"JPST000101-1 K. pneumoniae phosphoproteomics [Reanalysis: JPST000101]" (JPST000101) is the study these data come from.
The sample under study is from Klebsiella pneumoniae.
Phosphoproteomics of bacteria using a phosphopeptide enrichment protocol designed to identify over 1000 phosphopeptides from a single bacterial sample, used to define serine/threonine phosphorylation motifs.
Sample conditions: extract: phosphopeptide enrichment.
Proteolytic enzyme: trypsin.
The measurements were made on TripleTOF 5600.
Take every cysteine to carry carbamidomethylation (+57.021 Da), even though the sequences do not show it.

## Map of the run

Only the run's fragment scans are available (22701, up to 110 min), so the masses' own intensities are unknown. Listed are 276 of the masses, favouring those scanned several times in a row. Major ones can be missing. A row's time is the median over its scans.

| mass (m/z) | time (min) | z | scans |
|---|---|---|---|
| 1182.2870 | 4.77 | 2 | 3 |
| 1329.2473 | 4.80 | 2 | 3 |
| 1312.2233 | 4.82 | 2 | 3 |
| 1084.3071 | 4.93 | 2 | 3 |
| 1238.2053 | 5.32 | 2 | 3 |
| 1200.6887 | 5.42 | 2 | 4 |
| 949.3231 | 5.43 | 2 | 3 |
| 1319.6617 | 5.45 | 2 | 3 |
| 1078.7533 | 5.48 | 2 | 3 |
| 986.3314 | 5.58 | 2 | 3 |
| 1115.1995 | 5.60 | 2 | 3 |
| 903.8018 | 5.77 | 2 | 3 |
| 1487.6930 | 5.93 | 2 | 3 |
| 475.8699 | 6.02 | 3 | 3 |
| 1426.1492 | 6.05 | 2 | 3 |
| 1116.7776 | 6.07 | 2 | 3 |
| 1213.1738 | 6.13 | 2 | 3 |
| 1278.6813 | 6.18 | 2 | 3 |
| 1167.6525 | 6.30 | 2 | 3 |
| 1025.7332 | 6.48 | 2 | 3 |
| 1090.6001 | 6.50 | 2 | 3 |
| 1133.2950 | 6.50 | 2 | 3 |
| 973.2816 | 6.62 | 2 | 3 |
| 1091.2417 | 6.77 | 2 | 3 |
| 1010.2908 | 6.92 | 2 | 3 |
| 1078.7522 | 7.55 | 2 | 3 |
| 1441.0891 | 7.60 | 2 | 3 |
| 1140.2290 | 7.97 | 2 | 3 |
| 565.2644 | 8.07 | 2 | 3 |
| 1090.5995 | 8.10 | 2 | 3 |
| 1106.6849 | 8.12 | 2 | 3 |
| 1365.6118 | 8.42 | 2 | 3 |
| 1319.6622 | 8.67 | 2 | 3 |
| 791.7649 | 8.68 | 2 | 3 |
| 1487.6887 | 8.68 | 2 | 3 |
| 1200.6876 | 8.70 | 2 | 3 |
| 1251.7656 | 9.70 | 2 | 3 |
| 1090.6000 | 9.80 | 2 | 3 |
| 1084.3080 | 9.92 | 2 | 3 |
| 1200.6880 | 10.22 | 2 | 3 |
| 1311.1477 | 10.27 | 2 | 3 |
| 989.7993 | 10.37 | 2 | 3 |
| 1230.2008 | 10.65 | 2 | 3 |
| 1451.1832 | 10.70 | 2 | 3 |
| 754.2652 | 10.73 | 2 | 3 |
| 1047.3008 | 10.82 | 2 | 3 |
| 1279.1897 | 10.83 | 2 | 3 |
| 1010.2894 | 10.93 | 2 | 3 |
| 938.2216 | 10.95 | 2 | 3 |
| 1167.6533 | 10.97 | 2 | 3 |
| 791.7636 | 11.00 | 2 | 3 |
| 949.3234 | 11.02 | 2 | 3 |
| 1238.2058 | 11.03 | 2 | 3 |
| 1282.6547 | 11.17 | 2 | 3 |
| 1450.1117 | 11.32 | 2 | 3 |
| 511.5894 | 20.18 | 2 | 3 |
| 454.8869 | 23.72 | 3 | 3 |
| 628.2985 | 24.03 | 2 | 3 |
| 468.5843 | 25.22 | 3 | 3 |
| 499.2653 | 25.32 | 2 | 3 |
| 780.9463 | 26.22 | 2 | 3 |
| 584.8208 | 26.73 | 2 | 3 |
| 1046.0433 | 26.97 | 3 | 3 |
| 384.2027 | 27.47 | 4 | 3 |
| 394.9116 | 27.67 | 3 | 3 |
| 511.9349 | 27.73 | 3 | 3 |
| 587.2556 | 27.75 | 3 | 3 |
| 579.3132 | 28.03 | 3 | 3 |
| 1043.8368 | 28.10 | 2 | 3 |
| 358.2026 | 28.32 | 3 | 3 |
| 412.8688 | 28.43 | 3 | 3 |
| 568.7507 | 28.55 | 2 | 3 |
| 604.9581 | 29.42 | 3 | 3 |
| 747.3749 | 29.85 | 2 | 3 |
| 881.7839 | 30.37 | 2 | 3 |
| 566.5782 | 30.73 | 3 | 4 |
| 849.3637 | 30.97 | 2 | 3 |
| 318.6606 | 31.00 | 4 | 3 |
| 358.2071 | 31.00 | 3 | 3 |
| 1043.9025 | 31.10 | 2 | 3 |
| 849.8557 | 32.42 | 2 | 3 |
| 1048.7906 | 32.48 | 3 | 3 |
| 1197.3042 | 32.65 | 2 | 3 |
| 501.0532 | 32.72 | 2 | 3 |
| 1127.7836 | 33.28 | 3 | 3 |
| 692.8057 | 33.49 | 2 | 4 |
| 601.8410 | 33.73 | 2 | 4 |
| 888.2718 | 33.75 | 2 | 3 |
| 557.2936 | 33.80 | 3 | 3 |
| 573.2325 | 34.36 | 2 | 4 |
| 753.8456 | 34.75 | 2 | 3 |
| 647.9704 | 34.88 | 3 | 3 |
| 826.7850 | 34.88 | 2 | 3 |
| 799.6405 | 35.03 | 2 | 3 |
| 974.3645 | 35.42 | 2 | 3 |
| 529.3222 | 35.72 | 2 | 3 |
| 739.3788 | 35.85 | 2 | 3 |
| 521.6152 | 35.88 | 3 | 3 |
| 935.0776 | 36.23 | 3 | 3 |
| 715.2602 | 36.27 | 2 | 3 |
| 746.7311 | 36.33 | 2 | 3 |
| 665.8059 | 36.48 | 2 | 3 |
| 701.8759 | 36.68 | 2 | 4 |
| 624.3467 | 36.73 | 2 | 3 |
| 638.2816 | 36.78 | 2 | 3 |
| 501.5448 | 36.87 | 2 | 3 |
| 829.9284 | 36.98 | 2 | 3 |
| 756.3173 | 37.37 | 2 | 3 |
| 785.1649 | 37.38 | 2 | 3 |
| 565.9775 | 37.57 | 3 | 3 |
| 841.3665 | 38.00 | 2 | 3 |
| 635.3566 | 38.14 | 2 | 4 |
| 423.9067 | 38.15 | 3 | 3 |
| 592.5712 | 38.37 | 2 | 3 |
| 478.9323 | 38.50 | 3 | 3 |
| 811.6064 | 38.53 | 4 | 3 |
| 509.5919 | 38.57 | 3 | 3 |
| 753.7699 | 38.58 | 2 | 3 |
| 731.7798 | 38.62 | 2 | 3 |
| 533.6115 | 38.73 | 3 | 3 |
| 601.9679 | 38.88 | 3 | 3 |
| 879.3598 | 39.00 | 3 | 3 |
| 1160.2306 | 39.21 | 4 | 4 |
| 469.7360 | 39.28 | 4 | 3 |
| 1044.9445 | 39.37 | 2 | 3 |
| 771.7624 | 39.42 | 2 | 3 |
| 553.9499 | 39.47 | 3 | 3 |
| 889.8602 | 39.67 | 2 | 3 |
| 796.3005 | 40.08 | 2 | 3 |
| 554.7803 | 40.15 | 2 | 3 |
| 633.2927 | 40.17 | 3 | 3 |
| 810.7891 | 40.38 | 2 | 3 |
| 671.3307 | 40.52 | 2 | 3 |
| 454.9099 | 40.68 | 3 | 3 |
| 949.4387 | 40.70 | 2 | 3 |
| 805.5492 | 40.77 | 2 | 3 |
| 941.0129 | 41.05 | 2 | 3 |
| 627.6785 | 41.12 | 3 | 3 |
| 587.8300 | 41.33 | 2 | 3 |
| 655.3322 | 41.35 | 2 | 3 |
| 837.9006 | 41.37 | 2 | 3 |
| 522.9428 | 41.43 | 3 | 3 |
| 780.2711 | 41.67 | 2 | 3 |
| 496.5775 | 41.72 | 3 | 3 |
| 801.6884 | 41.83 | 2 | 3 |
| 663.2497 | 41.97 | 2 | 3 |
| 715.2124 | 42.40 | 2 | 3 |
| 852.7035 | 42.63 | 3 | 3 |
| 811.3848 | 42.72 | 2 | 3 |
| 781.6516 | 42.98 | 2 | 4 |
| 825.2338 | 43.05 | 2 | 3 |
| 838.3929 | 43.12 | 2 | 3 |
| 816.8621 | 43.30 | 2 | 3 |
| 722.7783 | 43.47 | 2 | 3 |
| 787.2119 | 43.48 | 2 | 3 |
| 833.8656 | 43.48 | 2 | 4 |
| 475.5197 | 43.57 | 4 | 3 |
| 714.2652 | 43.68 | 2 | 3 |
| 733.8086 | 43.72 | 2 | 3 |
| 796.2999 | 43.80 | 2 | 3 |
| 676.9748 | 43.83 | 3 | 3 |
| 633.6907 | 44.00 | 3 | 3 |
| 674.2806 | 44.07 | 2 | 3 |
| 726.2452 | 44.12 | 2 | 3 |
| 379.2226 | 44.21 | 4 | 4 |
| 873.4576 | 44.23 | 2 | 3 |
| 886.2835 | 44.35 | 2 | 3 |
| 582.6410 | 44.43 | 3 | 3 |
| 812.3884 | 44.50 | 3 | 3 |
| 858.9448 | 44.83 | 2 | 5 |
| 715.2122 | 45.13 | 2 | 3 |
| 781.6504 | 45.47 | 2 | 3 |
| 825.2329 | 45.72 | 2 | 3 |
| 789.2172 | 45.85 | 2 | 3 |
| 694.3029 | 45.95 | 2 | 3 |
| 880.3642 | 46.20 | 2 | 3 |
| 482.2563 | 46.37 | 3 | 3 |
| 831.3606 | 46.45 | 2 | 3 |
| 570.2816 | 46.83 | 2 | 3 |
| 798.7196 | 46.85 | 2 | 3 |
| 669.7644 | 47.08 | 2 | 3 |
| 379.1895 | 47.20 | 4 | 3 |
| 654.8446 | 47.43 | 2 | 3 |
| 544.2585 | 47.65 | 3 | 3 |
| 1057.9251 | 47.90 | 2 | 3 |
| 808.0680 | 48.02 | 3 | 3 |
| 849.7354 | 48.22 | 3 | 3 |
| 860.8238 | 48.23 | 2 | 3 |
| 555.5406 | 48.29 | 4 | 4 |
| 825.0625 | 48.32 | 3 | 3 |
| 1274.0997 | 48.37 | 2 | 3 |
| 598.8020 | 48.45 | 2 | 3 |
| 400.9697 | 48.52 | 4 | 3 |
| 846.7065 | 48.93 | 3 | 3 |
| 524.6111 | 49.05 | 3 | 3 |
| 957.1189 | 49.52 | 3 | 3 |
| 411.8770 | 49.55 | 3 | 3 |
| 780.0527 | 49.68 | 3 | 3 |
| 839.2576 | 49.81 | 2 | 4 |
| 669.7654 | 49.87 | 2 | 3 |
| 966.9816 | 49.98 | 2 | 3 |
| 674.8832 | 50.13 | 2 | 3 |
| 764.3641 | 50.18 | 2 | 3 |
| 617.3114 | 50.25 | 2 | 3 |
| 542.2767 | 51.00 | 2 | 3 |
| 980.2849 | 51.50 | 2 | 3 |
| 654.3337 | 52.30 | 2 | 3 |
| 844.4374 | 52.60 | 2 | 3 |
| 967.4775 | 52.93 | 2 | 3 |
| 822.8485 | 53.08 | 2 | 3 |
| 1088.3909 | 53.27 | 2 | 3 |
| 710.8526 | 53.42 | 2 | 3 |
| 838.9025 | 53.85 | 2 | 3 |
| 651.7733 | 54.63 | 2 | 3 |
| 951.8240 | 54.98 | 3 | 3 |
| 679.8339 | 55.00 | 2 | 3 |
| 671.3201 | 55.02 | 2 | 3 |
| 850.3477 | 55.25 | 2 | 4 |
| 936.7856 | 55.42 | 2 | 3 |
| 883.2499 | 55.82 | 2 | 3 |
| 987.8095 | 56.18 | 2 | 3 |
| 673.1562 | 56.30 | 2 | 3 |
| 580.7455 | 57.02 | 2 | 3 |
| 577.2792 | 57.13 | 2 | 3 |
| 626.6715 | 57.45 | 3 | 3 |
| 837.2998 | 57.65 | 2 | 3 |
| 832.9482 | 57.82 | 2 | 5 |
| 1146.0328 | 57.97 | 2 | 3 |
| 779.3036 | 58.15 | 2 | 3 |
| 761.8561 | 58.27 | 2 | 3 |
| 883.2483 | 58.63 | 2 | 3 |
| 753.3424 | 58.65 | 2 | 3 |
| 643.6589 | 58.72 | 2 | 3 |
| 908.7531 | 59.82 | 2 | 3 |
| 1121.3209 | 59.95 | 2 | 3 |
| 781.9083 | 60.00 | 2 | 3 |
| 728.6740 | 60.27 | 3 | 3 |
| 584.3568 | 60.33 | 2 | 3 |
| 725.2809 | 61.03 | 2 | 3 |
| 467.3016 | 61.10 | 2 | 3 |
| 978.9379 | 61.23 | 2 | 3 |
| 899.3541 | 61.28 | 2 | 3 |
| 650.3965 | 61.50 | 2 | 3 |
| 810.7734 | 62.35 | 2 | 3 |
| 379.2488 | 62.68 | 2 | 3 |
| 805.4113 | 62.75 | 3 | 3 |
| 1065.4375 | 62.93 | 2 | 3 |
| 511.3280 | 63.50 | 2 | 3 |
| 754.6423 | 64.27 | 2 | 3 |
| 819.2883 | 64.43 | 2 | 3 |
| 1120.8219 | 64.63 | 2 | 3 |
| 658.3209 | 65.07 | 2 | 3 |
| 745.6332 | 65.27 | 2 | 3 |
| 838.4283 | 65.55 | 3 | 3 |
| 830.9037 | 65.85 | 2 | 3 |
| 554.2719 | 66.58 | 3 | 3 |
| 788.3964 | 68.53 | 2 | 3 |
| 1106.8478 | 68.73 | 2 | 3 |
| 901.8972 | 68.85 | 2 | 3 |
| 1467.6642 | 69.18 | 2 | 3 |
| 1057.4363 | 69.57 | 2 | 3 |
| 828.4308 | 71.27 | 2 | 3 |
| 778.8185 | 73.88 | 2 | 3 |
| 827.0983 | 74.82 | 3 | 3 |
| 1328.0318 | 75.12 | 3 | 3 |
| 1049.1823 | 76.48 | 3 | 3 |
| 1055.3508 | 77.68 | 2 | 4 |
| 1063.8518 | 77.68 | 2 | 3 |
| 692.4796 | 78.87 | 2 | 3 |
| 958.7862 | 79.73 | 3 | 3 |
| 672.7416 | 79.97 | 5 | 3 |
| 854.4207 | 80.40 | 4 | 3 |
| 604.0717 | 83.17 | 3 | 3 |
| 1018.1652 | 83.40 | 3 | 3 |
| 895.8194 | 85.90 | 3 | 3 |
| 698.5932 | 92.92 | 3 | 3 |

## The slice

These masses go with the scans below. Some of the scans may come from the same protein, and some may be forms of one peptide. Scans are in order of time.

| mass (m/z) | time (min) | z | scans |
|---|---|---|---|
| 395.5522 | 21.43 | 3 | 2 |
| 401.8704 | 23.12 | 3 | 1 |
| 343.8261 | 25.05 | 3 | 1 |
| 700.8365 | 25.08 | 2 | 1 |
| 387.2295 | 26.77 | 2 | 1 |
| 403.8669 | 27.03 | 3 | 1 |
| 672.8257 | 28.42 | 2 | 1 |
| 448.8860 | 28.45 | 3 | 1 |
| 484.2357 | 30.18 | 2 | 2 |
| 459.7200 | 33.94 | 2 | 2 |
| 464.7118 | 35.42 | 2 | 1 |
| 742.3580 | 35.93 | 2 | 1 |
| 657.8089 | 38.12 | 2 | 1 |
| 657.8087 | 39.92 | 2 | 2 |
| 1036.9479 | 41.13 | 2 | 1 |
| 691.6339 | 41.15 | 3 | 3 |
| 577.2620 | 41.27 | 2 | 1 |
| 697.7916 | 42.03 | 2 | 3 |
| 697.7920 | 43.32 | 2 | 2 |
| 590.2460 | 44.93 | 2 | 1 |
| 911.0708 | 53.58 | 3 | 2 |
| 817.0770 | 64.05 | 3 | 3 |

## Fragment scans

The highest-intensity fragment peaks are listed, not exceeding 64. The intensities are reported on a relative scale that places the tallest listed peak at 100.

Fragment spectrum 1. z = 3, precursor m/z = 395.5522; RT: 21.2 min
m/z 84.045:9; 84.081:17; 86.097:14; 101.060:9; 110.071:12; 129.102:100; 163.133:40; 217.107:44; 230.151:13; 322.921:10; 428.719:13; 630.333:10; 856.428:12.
Explained peaks: 856.43 = y8; 428.72 = y8(2+); 230.15 = b2; 84.08 = K-NH3 immonium; 110.07 = H immonium
Candidates:
1. KTVAVHSTADR: uncertain

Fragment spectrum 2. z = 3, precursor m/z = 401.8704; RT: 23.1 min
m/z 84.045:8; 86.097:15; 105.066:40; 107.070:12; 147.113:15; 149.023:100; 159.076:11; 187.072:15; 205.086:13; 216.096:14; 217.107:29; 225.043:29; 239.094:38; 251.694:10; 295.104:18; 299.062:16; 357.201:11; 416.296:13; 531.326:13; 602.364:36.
Explained peaks: 147.11 = y1; 416.30 = y3; 531.33 = y4; 602.36 = y5; 216.10 = b2; 357.20 = y6-H2O(2+); 84.05 = E-H2O immonium; 86.10 = L/I immonium
Candidates:
1. SQADAEADRLK: secure

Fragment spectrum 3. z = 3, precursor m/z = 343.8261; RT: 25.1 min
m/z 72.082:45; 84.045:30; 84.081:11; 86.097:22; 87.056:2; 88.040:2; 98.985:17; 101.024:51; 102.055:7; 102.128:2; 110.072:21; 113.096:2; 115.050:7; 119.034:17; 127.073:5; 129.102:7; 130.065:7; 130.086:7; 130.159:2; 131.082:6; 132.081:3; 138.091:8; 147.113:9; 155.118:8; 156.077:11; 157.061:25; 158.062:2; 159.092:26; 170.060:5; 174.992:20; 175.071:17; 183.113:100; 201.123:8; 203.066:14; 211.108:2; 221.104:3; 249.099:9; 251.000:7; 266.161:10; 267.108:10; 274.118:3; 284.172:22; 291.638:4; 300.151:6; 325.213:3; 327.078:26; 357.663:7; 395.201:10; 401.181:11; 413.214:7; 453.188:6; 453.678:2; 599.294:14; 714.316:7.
Explained peaks: 147.11 = y1; 284.17 = y2; 413.21 = y3; 599.29 = y4; 300.15 = y4(2+); 714.32 = y5; 357.66 = y5(2+); 401.18 = y6(2+); 129.10 = y1-H2O; 130.09 = y1-NH3; 266.16 = y2-H2O; 395.20 = y3-H2O; 291.64 = y4-NH3(2+); 211.11 = b2-H2O; 102.06 = a1; 201.12 = a2; 453.19 = int(WEH); 72.08 = V immonium; 84.05 = E-H2O immonium; 84.08 = K-NH3 immonium; 88.04 = D immonium; 110.07 = H immonium; 159.09 = W immonium
Candidates:
1. EVSDWEHK: secure

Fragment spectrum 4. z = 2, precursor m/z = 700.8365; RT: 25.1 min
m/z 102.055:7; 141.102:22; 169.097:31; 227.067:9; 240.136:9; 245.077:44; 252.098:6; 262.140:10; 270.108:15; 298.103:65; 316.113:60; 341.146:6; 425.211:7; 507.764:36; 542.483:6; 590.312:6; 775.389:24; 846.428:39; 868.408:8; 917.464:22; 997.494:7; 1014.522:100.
Explained peaks: 262.14 = y2; 590.31 = y5; 775.39 = y7; 846.43 = y8; 917.46 = y9; 1014.52 = y10; 507.76 = y10(2+); 245.08 = b2; 316.11 = b3; 997.49 = y10-NH3; 227.07 = b2-H2O; 298.10 = b3-H2O; 102.06 = a1; 141.10 = int(AP-CO); 169.10 = int(AP); 240.14 = int(AAP); 425.21 = int(PAAGQ)
Candidates:
1. EDAAPAAGQNTLDK: secure

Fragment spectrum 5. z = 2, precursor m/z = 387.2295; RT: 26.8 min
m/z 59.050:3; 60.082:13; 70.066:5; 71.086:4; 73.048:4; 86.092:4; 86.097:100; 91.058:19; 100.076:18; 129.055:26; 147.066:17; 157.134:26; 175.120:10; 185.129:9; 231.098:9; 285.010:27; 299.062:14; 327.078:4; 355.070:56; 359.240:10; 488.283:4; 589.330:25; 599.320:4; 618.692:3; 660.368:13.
Explained peaks: 175.12 = y1; 359.24 = y3; 488.28 = y4; 589.33 = y5; 660.37 = y6; 185.13 = b2; 157.13 = a2; 231.10 = int(TE); 86.10 = L/I immonium
Candidates:
1. LATELAR: probable

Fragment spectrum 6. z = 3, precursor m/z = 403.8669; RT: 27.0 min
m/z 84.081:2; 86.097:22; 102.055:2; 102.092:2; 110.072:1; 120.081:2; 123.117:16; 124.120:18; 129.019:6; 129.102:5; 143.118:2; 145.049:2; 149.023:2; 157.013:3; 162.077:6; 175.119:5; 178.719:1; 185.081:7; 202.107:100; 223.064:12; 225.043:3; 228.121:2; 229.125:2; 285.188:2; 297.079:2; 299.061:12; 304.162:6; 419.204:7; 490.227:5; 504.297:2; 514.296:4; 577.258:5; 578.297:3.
Explained peaks: 175.12 = y1; 304.16 = y2; 490.23 = y4; 577.26 = y5; 419.20 = b3; 86.10 = L/I immonium; 102.06 = E immonium; 120.08 = F immonium
Candidates:
1. FRDLTSGEER: secure

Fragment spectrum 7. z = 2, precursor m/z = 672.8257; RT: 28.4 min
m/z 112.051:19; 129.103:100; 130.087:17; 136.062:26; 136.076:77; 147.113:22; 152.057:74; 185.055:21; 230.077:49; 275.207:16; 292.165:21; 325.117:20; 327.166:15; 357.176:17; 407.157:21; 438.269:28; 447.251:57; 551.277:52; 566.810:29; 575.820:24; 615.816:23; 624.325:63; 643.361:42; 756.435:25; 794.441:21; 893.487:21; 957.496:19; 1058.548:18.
Explained peaks: 147.11 = y1; 275.21 = y2; 438.27 = y3; 794.44 = y6; 957.50 = y7; 1058.55 = y8; 230.08 = b2; 129.10 = y1-H2O; 130.09 = y1-NH3; 357.18 = int(NEI); 407.16 = int(YNE); 136.08 = Y immonium
Candidates:
1. DNGTYNEIYKK: secure

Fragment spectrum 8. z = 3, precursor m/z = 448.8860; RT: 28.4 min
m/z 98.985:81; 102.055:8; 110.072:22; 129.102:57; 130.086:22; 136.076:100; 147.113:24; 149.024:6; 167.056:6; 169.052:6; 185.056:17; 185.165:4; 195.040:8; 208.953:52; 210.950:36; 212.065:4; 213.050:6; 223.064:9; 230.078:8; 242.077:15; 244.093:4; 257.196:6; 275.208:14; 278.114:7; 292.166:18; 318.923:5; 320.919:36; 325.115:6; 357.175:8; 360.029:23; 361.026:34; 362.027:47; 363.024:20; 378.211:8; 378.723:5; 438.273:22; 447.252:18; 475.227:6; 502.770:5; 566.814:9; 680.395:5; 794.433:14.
Same neutral mass as scan 7, at another charge and at about the same time. Recurring here: scan 7's b2, y1, y2, y3 and y6.
Explained peaks: 147.11 = y1; 275.21 = y2; 438.27 = y3; 680.40 = y5; 794.43 = y6; 230.08 = b2; 129.10 = y1-H2O; 130.09 = y1-NH3; 257.20 = y2-H2O; 212.07 = b2-H2O; 213.05 = b2-NH3; 357.18 = int(NEI); 102.06 = E immonium; 136.08 = Y immonium
Candidates:
1. DNGTYNEIYKK: secure

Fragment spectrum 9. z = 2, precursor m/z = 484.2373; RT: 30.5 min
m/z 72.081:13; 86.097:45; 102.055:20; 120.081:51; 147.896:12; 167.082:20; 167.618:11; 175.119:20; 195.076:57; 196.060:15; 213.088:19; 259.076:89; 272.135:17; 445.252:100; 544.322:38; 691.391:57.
Explained peaks: 175.12 = y1; 445.25 = y4; 544.32 = y5; 691.39 = y6; 272.14 = y2-NH3; 213.09 = b2-CH4SO; 259.08 = b2-H2O; 102.06 = a1; 72.08 = V immonium; 120.08 = F immonium
Candidates:
1. EM(ox)FVGVNR: secure

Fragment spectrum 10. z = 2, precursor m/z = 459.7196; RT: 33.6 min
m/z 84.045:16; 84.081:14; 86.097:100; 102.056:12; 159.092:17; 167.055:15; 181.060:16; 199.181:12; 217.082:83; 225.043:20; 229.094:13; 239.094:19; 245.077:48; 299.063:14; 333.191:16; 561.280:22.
Explained peaks: 333.19 = y2; 561.28 = y5; 245.08 = b2; 217.08 = a2; 229.09 = int(GGN); 84.05 = E-H2O immonium; 84.08 = K-NH3 immonium; 86.10 = L/I immonium; 102.06 = E immonium; 159.09 = W immonium
Candidates:
1. DEIGGNWK: probable

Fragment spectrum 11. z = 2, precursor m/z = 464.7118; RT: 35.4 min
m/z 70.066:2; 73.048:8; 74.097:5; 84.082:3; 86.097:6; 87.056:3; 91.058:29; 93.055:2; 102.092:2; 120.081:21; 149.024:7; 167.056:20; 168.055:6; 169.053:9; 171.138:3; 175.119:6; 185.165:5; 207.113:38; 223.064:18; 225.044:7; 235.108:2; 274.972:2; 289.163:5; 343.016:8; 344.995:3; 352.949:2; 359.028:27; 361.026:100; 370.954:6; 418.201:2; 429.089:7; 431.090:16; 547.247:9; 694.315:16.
Explained peaks: 175.12 = y1; 289.16 = y2; 418.20 = y3; 547.25 = y4; 694.32 = y5; 235.11 = b2; 207.11 = a2; 87.06 = N immonium; 120.08 = F immonium
Candidates:
1. SFFEENR: secure

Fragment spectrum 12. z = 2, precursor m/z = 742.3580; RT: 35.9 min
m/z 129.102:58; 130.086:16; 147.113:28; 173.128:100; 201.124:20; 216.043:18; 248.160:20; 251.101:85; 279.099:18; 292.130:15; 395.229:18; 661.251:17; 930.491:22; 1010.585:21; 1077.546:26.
Explained peaks: 147.11 = y1; 930.49 = y9; 1077.55 = y10; 279.10 = b2; 129.10 = y1-H2O; 130.09 = y1-NH3; 251.10 = a2; 173.13 = int(SI-CO); 201.12 = int(SI); 292.13 = int(YQ)
Candidates:
1. DYQFGGPSIKDEK: probable

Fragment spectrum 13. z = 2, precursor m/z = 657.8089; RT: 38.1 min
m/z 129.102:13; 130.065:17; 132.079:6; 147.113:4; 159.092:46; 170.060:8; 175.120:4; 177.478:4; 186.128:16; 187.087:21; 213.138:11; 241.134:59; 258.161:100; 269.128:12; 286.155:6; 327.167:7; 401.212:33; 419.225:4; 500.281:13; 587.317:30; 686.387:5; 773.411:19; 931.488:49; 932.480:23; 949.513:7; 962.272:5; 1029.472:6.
Explained peaks: 147.11 = y1; 1029.47 = y10; 286.16 = b2; 129.10 = y1-H2O; 401.21 = y4-H3PO4; 500.28 = y5-H3PO4; 587.32 = y6-H3PO4; 686.39 = y7-H3PO4; 773.41 = y8-H3PO4; 931.49 = y10-H3PO4; 258.16 = a2; 159.09 = W immonium
Candidates:
1. WVSASVSVGS(ph)QK: uncertain
2. WVSASVS(ph)VGSQK: outside chance
The fragments leave the site open.

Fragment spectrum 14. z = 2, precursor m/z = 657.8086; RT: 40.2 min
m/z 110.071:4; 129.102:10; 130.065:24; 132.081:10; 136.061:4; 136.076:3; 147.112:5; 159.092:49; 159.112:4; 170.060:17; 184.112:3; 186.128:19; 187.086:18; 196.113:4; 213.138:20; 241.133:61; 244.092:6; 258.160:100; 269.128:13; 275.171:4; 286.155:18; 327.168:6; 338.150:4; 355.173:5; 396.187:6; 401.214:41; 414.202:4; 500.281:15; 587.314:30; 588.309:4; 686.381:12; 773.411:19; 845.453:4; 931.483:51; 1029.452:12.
Explained peaks: 147.11 = y1; 275.17 = y2; 1029.45 = y10; 286.16 = b2; 129.10 = y1-H2O; 401.21 = y4-H3PO4; 500.28 = y5-H3PO4; 587.31 = y6-H3PO4; 686.38 = y7-H3PO4; 773.41 = y8-H3PO4; 931.48 = y10-H3PO4; 355.17 = b3-H2O; 258.16 = a2; 159.09 = W immonium
Candidates:
1. WVSASVSVGS(ph)QK: secure

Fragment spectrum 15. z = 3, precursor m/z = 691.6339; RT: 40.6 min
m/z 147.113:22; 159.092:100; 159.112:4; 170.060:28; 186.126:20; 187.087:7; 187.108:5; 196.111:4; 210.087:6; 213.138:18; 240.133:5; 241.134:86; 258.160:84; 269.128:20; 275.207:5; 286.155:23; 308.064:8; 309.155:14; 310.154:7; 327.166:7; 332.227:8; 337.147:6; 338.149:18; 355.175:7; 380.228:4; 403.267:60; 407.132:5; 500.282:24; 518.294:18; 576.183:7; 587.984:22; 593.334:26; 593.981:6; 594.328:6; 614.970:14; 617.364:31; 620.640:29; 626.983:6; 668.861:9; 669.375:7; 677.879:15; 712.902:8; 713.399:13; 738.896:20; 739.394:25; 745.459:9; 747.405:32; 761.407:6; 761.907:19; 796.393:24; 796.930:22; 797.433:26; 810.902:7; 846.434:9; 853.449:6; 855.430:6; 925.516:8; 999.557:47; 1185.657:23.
Explained peaks: 147.11 = y1; 275.21 = y2; 332.23 = y3; 403.27 = y4; 518.29 = y5; 617.36 = y6; 745.46 = y7; 286.16 = b2; 500.28 = y5-H2O; 999.56 = y10-H3PO4; 1185.66 = y12-H3PO4; 593.33 = y12-H3PO4(2+); 355.18 = b3-H3PO4; 258.16 = a2; 159.11 = int(VS-CO); 186.13 = int(GK); 187.11 = int(VS); 159.09 = W immonium
Candidates:
1. WVS(ph)AS(ph)VSVGS(ph)QKVDAGKK: secure

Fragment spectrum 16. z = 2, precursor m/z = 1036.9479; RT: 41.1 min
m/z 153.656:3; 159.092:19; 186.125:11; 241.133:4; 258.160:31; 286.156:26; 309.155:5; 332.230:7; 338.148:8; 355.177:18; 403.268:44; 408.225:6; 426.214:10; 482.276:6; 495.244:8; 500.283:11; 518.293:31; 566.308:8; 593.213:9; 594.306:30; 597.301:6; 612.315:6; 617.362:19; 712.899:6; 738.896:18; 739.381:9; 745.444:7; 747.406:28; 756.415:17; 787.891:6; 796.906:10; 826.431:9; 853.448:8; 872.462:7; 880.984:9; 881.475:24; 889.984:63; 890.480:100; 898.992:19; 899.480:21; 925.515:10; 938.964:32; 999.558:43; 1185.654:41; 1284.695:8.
The same neutral mass as scan 15, at another charge and at about the same time. Shared peaks include scan 15's b2, y3, y4, y5 and y6.
Explained peaks: 332.23 = y3; 403.27 = y4; 518.29 = y5; 617.36 = y6; 286.16 = b2; 500.28 = y5-H2O; 999.56 = y10-H3PO4; 1185.65 = y12-H3PO4; 355.18 = b3-H3PO4; 426.21 = b4-H3PO4; 593.21 = b5-H3PO4; 258.16 = a2; 159.09 = W immonium
Candidates:
1. WVS(ph)AS(ph)VSVGS(ph)QKVDAGKK: probable
2. WVS(ph)ASVS(ph)VGS(ph)QKVDAGKK: outside chance
The fragments leave the site open.

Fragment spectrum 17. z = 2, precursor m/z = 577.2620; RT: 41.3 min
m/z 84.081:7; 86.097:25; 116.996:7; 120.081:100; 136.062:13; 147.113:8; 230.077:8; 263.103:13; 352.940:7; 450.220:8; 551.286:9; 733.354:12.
Explained peaks: 147.11 = y1; 450.22 = y4; 733.35 = y6; 263.10 = b2; 84.08 = K-NH3 immonium; 120.08 = F immonium
Candidates:
1. FDGTPWSTDK: probable

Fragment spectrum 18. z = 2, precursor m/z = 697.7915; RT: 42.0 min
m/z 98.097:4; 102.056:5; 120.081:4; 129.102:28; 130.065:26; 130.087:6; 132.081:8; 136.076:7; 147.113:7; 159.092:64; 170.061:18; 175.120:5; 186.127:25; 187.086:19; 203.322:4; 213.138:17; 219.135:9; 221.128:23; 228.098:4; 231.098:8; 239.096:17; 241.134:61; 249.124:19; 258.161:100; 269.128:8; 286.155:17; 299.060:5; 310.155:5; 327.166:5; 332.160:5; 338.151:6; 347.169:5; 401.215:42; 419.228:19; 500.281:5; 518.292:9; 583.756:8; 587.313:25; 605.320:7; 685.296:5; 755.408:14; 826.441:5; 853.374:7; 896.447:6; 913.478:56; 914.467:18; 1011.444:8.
Explained peaks: 147.11 = y1; 419.23 = y4; 518.29 = y5; 685.30 = y6; 286.16 = b2; 129.10 = y1-H2O; 130.09 = y1-NH3; 401.22 = y4-H2O; 500.28 = y5-H2O; 587.31 = y6-H3PO4; 853.37 = y8-H2O; 1011.44 = y10-H3PO4; 258.16 = a2; 159.09 = W immonium
Candidates:
1. WVS(ph)ASVS(ph)VGSQK: uncertain
2. WVSAS(ph)VS(ph)VGSQK: outside chance
3. WVS(ph)ASVSVGS(ph)QK: outside chance
4. WVSAS(ph)VSVGS(ph)QK: outside chance
The fragments leave the site open.

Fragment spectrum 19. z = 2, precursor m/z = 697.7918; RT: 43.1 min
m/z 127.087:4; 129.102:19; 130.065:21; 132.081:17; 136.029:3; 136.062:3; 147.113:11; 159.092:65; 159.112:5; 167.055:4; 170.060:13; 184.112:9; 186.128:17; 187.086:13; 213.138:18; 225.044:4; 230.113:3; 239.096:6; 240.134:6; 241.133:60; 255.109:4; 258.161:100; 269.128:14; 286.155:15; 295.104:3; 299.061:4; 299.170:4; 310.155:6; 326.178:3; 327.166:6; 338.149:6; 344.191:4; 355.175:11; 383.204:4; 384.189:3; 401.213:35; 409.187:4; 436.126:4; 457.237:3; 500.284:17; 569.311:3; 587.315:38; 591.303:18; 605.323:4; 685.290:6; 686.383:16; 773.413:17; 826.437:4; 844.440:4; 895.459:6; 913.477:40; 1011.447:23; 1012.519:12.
Explained peaks: 147.11 = y1; 685.29 = y6; 286.16 = b2; 129.10 = y1-H2O; 344.19 = y3-H3PO4; 401.21 = y4-H3PO4; 500.28 = y5-H3PO4; 587.32 = y6-H3PO4; 686.38 = y7-H3PO4; 773.41 = y8-H3PO4; 844.44 = y9-H3PO4; 1011.45 = y10-H3PO4; 355.18 = b3-H3PO4; 258.16 = a2; 159.09 = W immonium
Candidates:
1. WVS(ph)ASVSVGS(ph)QK: secure

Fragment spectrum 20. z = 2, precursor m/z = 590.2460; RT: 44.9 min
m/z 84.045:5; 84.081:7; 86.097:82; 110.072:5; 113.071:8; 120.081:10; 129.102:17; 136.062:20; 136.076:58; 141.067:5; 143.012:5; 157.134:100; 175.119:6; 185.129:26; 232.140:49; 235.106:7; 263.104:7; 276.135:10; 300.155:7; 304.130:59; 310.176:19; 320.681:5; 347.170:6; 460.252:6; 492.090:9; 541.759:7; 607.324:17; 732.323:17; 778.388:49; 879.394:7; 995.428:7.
Explained peaks: 175.12 = y1; 232.14 = y2; 347.17 = y3; 460.25 = y4; 607.32 = y5; 778.39 = y7; 141.07 = b2-H3PO4; 304.13 = b3-H3PO4; 235.11 = int(AY); 86.10 = L/I immonium; 120.08 = F immonium; 136.08 = Y immonium
Candidates:
1. S(ph)AYGNFIDGR: secure

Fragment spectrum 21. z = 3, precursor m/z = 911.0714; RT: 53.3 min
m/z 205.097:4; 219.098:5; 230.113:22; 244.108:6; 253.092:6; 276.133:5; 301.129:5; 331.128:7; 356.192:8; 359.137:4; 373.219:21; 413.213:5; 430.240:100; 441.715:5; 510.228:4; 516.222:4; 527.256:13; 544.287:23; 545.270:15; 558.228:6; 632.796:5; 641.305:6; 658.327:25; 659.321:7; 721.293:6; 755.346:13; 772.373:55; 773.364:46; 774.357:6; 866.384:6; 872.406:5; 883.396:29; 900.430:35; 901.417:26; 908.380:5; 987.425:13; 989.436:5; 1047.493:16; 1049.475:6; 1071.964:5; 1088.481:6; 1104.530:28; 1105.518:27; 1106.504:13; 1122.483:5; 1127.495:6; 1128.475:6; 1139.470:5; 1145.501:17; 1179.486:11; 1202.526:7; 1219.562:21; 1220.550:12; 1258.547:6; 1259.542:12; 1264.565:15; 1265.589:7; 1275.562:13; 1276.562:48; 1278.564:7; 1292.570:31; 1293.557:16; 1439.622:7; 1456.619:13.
Explained peaks: 373.22 = y3; 430.24 = y4; 544.29 = y5; 658.33 = y6; 772.37 = y7; 900.43 = y8; 1047.49 = y9; 1104.53 = y10; 1219.56 = y11; 1276.56 = y12; 1439.62 = y13; 872.41 = b7; 987.43 = b8; 1088.48 = b9; 1145.50 = b10; 1292.57 = b11; 356.19 = y3-NH3; 413.21 = y4-NH3; 527.26 = y5-NH3; 641.31 = y6-NH3; 755.35 = y7-NH3; 883.40 = y8-NH3; 441.72 = y8-H2O(2+); 1202.53 = y11-NH3; 1258.55 = y12-H2O; 1259.54 = y12-NH3; 1071.96 = y19-NH3(2+); 1179.49 = y21-NH3(2+); 1127.50 = b10-H2O; 1128.48 = b10-NH3; 1275.56 = b11-NH3; 205.10 = int(GF); 244.11 = int(GW); 253.09 = int(HD); 276.13 = int(FQ); 301.13 = int(YH); 516.22 = int(SQYH)
Candidates:
1. LGWSQYHDTGFYGN(deam)GFQNNNGPTR: probable

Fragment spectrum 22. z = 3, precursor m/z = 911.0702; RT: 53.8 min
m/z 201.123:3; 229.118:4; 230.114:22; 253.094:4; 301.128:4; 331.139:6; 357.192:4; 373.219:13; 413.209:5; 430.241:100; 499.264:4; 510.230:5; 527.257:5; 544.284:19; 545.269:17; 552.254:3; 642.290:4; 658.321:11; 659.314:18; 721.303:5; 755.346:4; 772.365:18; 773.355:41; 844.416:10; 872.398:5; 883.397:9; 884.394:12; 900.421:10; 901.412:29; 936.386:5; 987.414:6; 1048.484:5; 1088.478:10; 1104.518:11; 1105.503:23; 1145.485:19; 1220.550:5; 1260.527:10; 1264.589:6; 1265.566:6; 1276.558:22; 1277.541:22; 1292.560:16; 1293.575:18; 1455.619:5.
Same precursor as scan 21. A modification may sit on another residue here, which would move the fragments between the two sites. Recurring here: scan 21's b7, b8, b9, b10, b11, y3, y4 and y12.
Explained peaks: 373.22 = y3; 430.24 = y4; 545.27 = y5; 659.31 = y6; 773.36 = y7; 901.41 = y8; 1048.48 = y9; 1105.50 = y10; 1276.56 = y12; 357.19 = b3; 872.40 = b7; 987.41 = b8; 1088.48 = b9; 1145.49 = b10; 1292.56 = b11; 1455.62 = b12; 413.21 = y4-NH3; 527.26 = y5-H2O; 642.29 = y6-NH3; 755.35 = y7-H2O; 883.40 = y8-H2O; 884.39 = y8-NH3; 844.42 = a7; 253.09 = int(HD); 301.13 = int(YH); 331.14 = int(GWS)
Candidates:
1. LGWSQYHDTGFYGNGFQNNN(deam)GPTR: favoured
2. LGWSQYHDTGFYGNGFQNN(deam)NGPTR: outside chance
The fragments leave the site open.

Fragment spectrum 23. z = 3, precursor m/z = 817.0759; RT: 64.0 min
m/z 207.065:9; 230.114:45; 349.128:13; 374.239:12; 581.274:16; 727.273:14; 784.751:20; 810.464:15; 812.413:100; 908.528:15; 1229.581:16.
Explained peaks: 374.24 = y4; 812.41 = y8; 908.53 = b10; 1229.58 = y12-H3PO4
Candidates:
1. KGGPLADGIVITPS(ph)HNPPEDGGIK: uncertain
2. KGGPLADGIVIT(ph)PSHNPPEDGGIK: outside chance
The fragments leave the site open.

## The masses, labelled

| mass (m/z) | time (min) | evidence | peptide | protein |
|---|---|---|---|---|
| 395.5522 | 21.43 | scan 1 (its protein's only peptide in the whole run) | KTVAVHSTADR (uncertain) | accC, if the peptide is right (rests on one peptide) |
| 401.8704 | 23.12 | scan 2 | SQADAEADRLK | Putative cell envelope integrity inner membrane protein TolA (A0A377TVA2) |
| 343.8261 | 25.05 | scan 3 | EVSDWEHK | CsbD family protein (A0A8D6F1M6) |
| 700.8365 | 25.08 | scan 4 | EDAAPAAGQNTLDK | Amino acid transporter (A0AAW3G708) |
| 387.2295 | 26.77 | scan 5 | LATELAR | rplM |
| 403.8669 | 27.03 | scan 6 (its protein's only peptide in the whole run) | FRDLTSGEER | rnk (rests on one peptide) |
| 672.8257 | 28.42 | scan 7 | DNGTYNEIYKK | Glutamine ABC transporter substrate-binding protein GlnH (A0AB73VWS4) |
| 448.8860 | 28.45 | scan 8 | DNGTYNEIYKK | Glutamine ABC transporter substrate-binding protein GlnH (A0AB73VWS4) |
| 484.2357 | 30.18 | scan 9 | EM(ox)FVGVNR | Conserved hypothetical signal peptide protein (A0A2X1Q645) |
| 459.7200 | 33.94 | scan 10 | DEIGGNWK | CsbD family protein (A0A8D6F1M6) |
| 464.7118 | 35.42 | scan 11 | SFFEENR | Conserved hypothetical signal peptide protein (A0A2X1Q645) |
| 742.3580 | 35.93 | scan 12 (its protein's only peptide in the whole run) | DYQFGGPSIKDEK | hisJ (rests on one peptide) |
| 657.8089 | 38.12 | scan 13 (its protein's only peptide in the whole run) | WVSASVSVGS(ph)QK (site uncertain) | TerY1 (H6U1V7) (rests on one peptide) |
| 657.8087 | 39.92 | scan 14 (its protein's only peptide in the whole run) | WVSASVSVGS(ph)QK | TerY1 (H6U1V7) (rests on one peptide) |
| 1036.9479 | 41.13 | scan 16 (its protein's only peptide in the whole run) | WVS(ph)AS(ph)VSVGS(ph)QKVDAGKK (site uncertain) | TerY1 (H6U1V7) (rests on one peptide) |
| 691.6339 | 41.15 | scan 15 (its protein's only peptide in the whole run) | WVS(ph)AS(ph)VSVGS(ph)QKVDAGKK | TerY1 (H6U1V7) (rests on one peptide) |
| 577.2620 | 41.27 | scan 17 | FDGTPWSTDK | pgm |
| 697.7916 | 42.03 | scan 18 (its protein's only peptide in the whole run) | WVS(ph)ASVS(ph)VGSQK (site uncertain) | TerY1 (H6U1V7) (rests on one peptide) |
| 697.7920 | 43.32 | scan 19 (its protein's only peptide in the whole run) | WVS(ph)ASVSVGS(ph)QK | TerY1 (H6U1V7) (rests on one peptide) |
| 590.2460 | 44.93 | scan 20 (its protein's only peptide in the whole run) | S(ph)AYGNFIDGR | Aldehyde dehydrogenase (A0A2X3F3K3) (rests on one peptide) |
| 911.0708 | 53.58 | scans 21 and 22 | LGWSQYHDTGFYGN(deam)GFQNNNGPTR | ompA |
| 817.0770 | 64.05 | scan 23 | KGGPLADGIVITPS(ph)HNPPEDGGIK (only a guess) | pgm, if the peptide is right |

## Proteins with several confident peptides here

- Scans 3 and 10: 2 peptides of CsbD family protein (KPZU09_48270, A0A8D6F1M6). These scans cover residues 21-28 and 74-81 of its 86 residues.
- Scans 9 and 11: 2 peptides of Conserved hypothetical signal peptide protein (NCTC204_06892, A0A2X1Q645). These scans cover residues 168-175 and 184-190 of its 286 residues.
- Scans 13, 14, 15, 16, 18 and 19: 2 peptides of TerY1 (H6U1V7). These scans cover residues 176-193 of its 212 residues.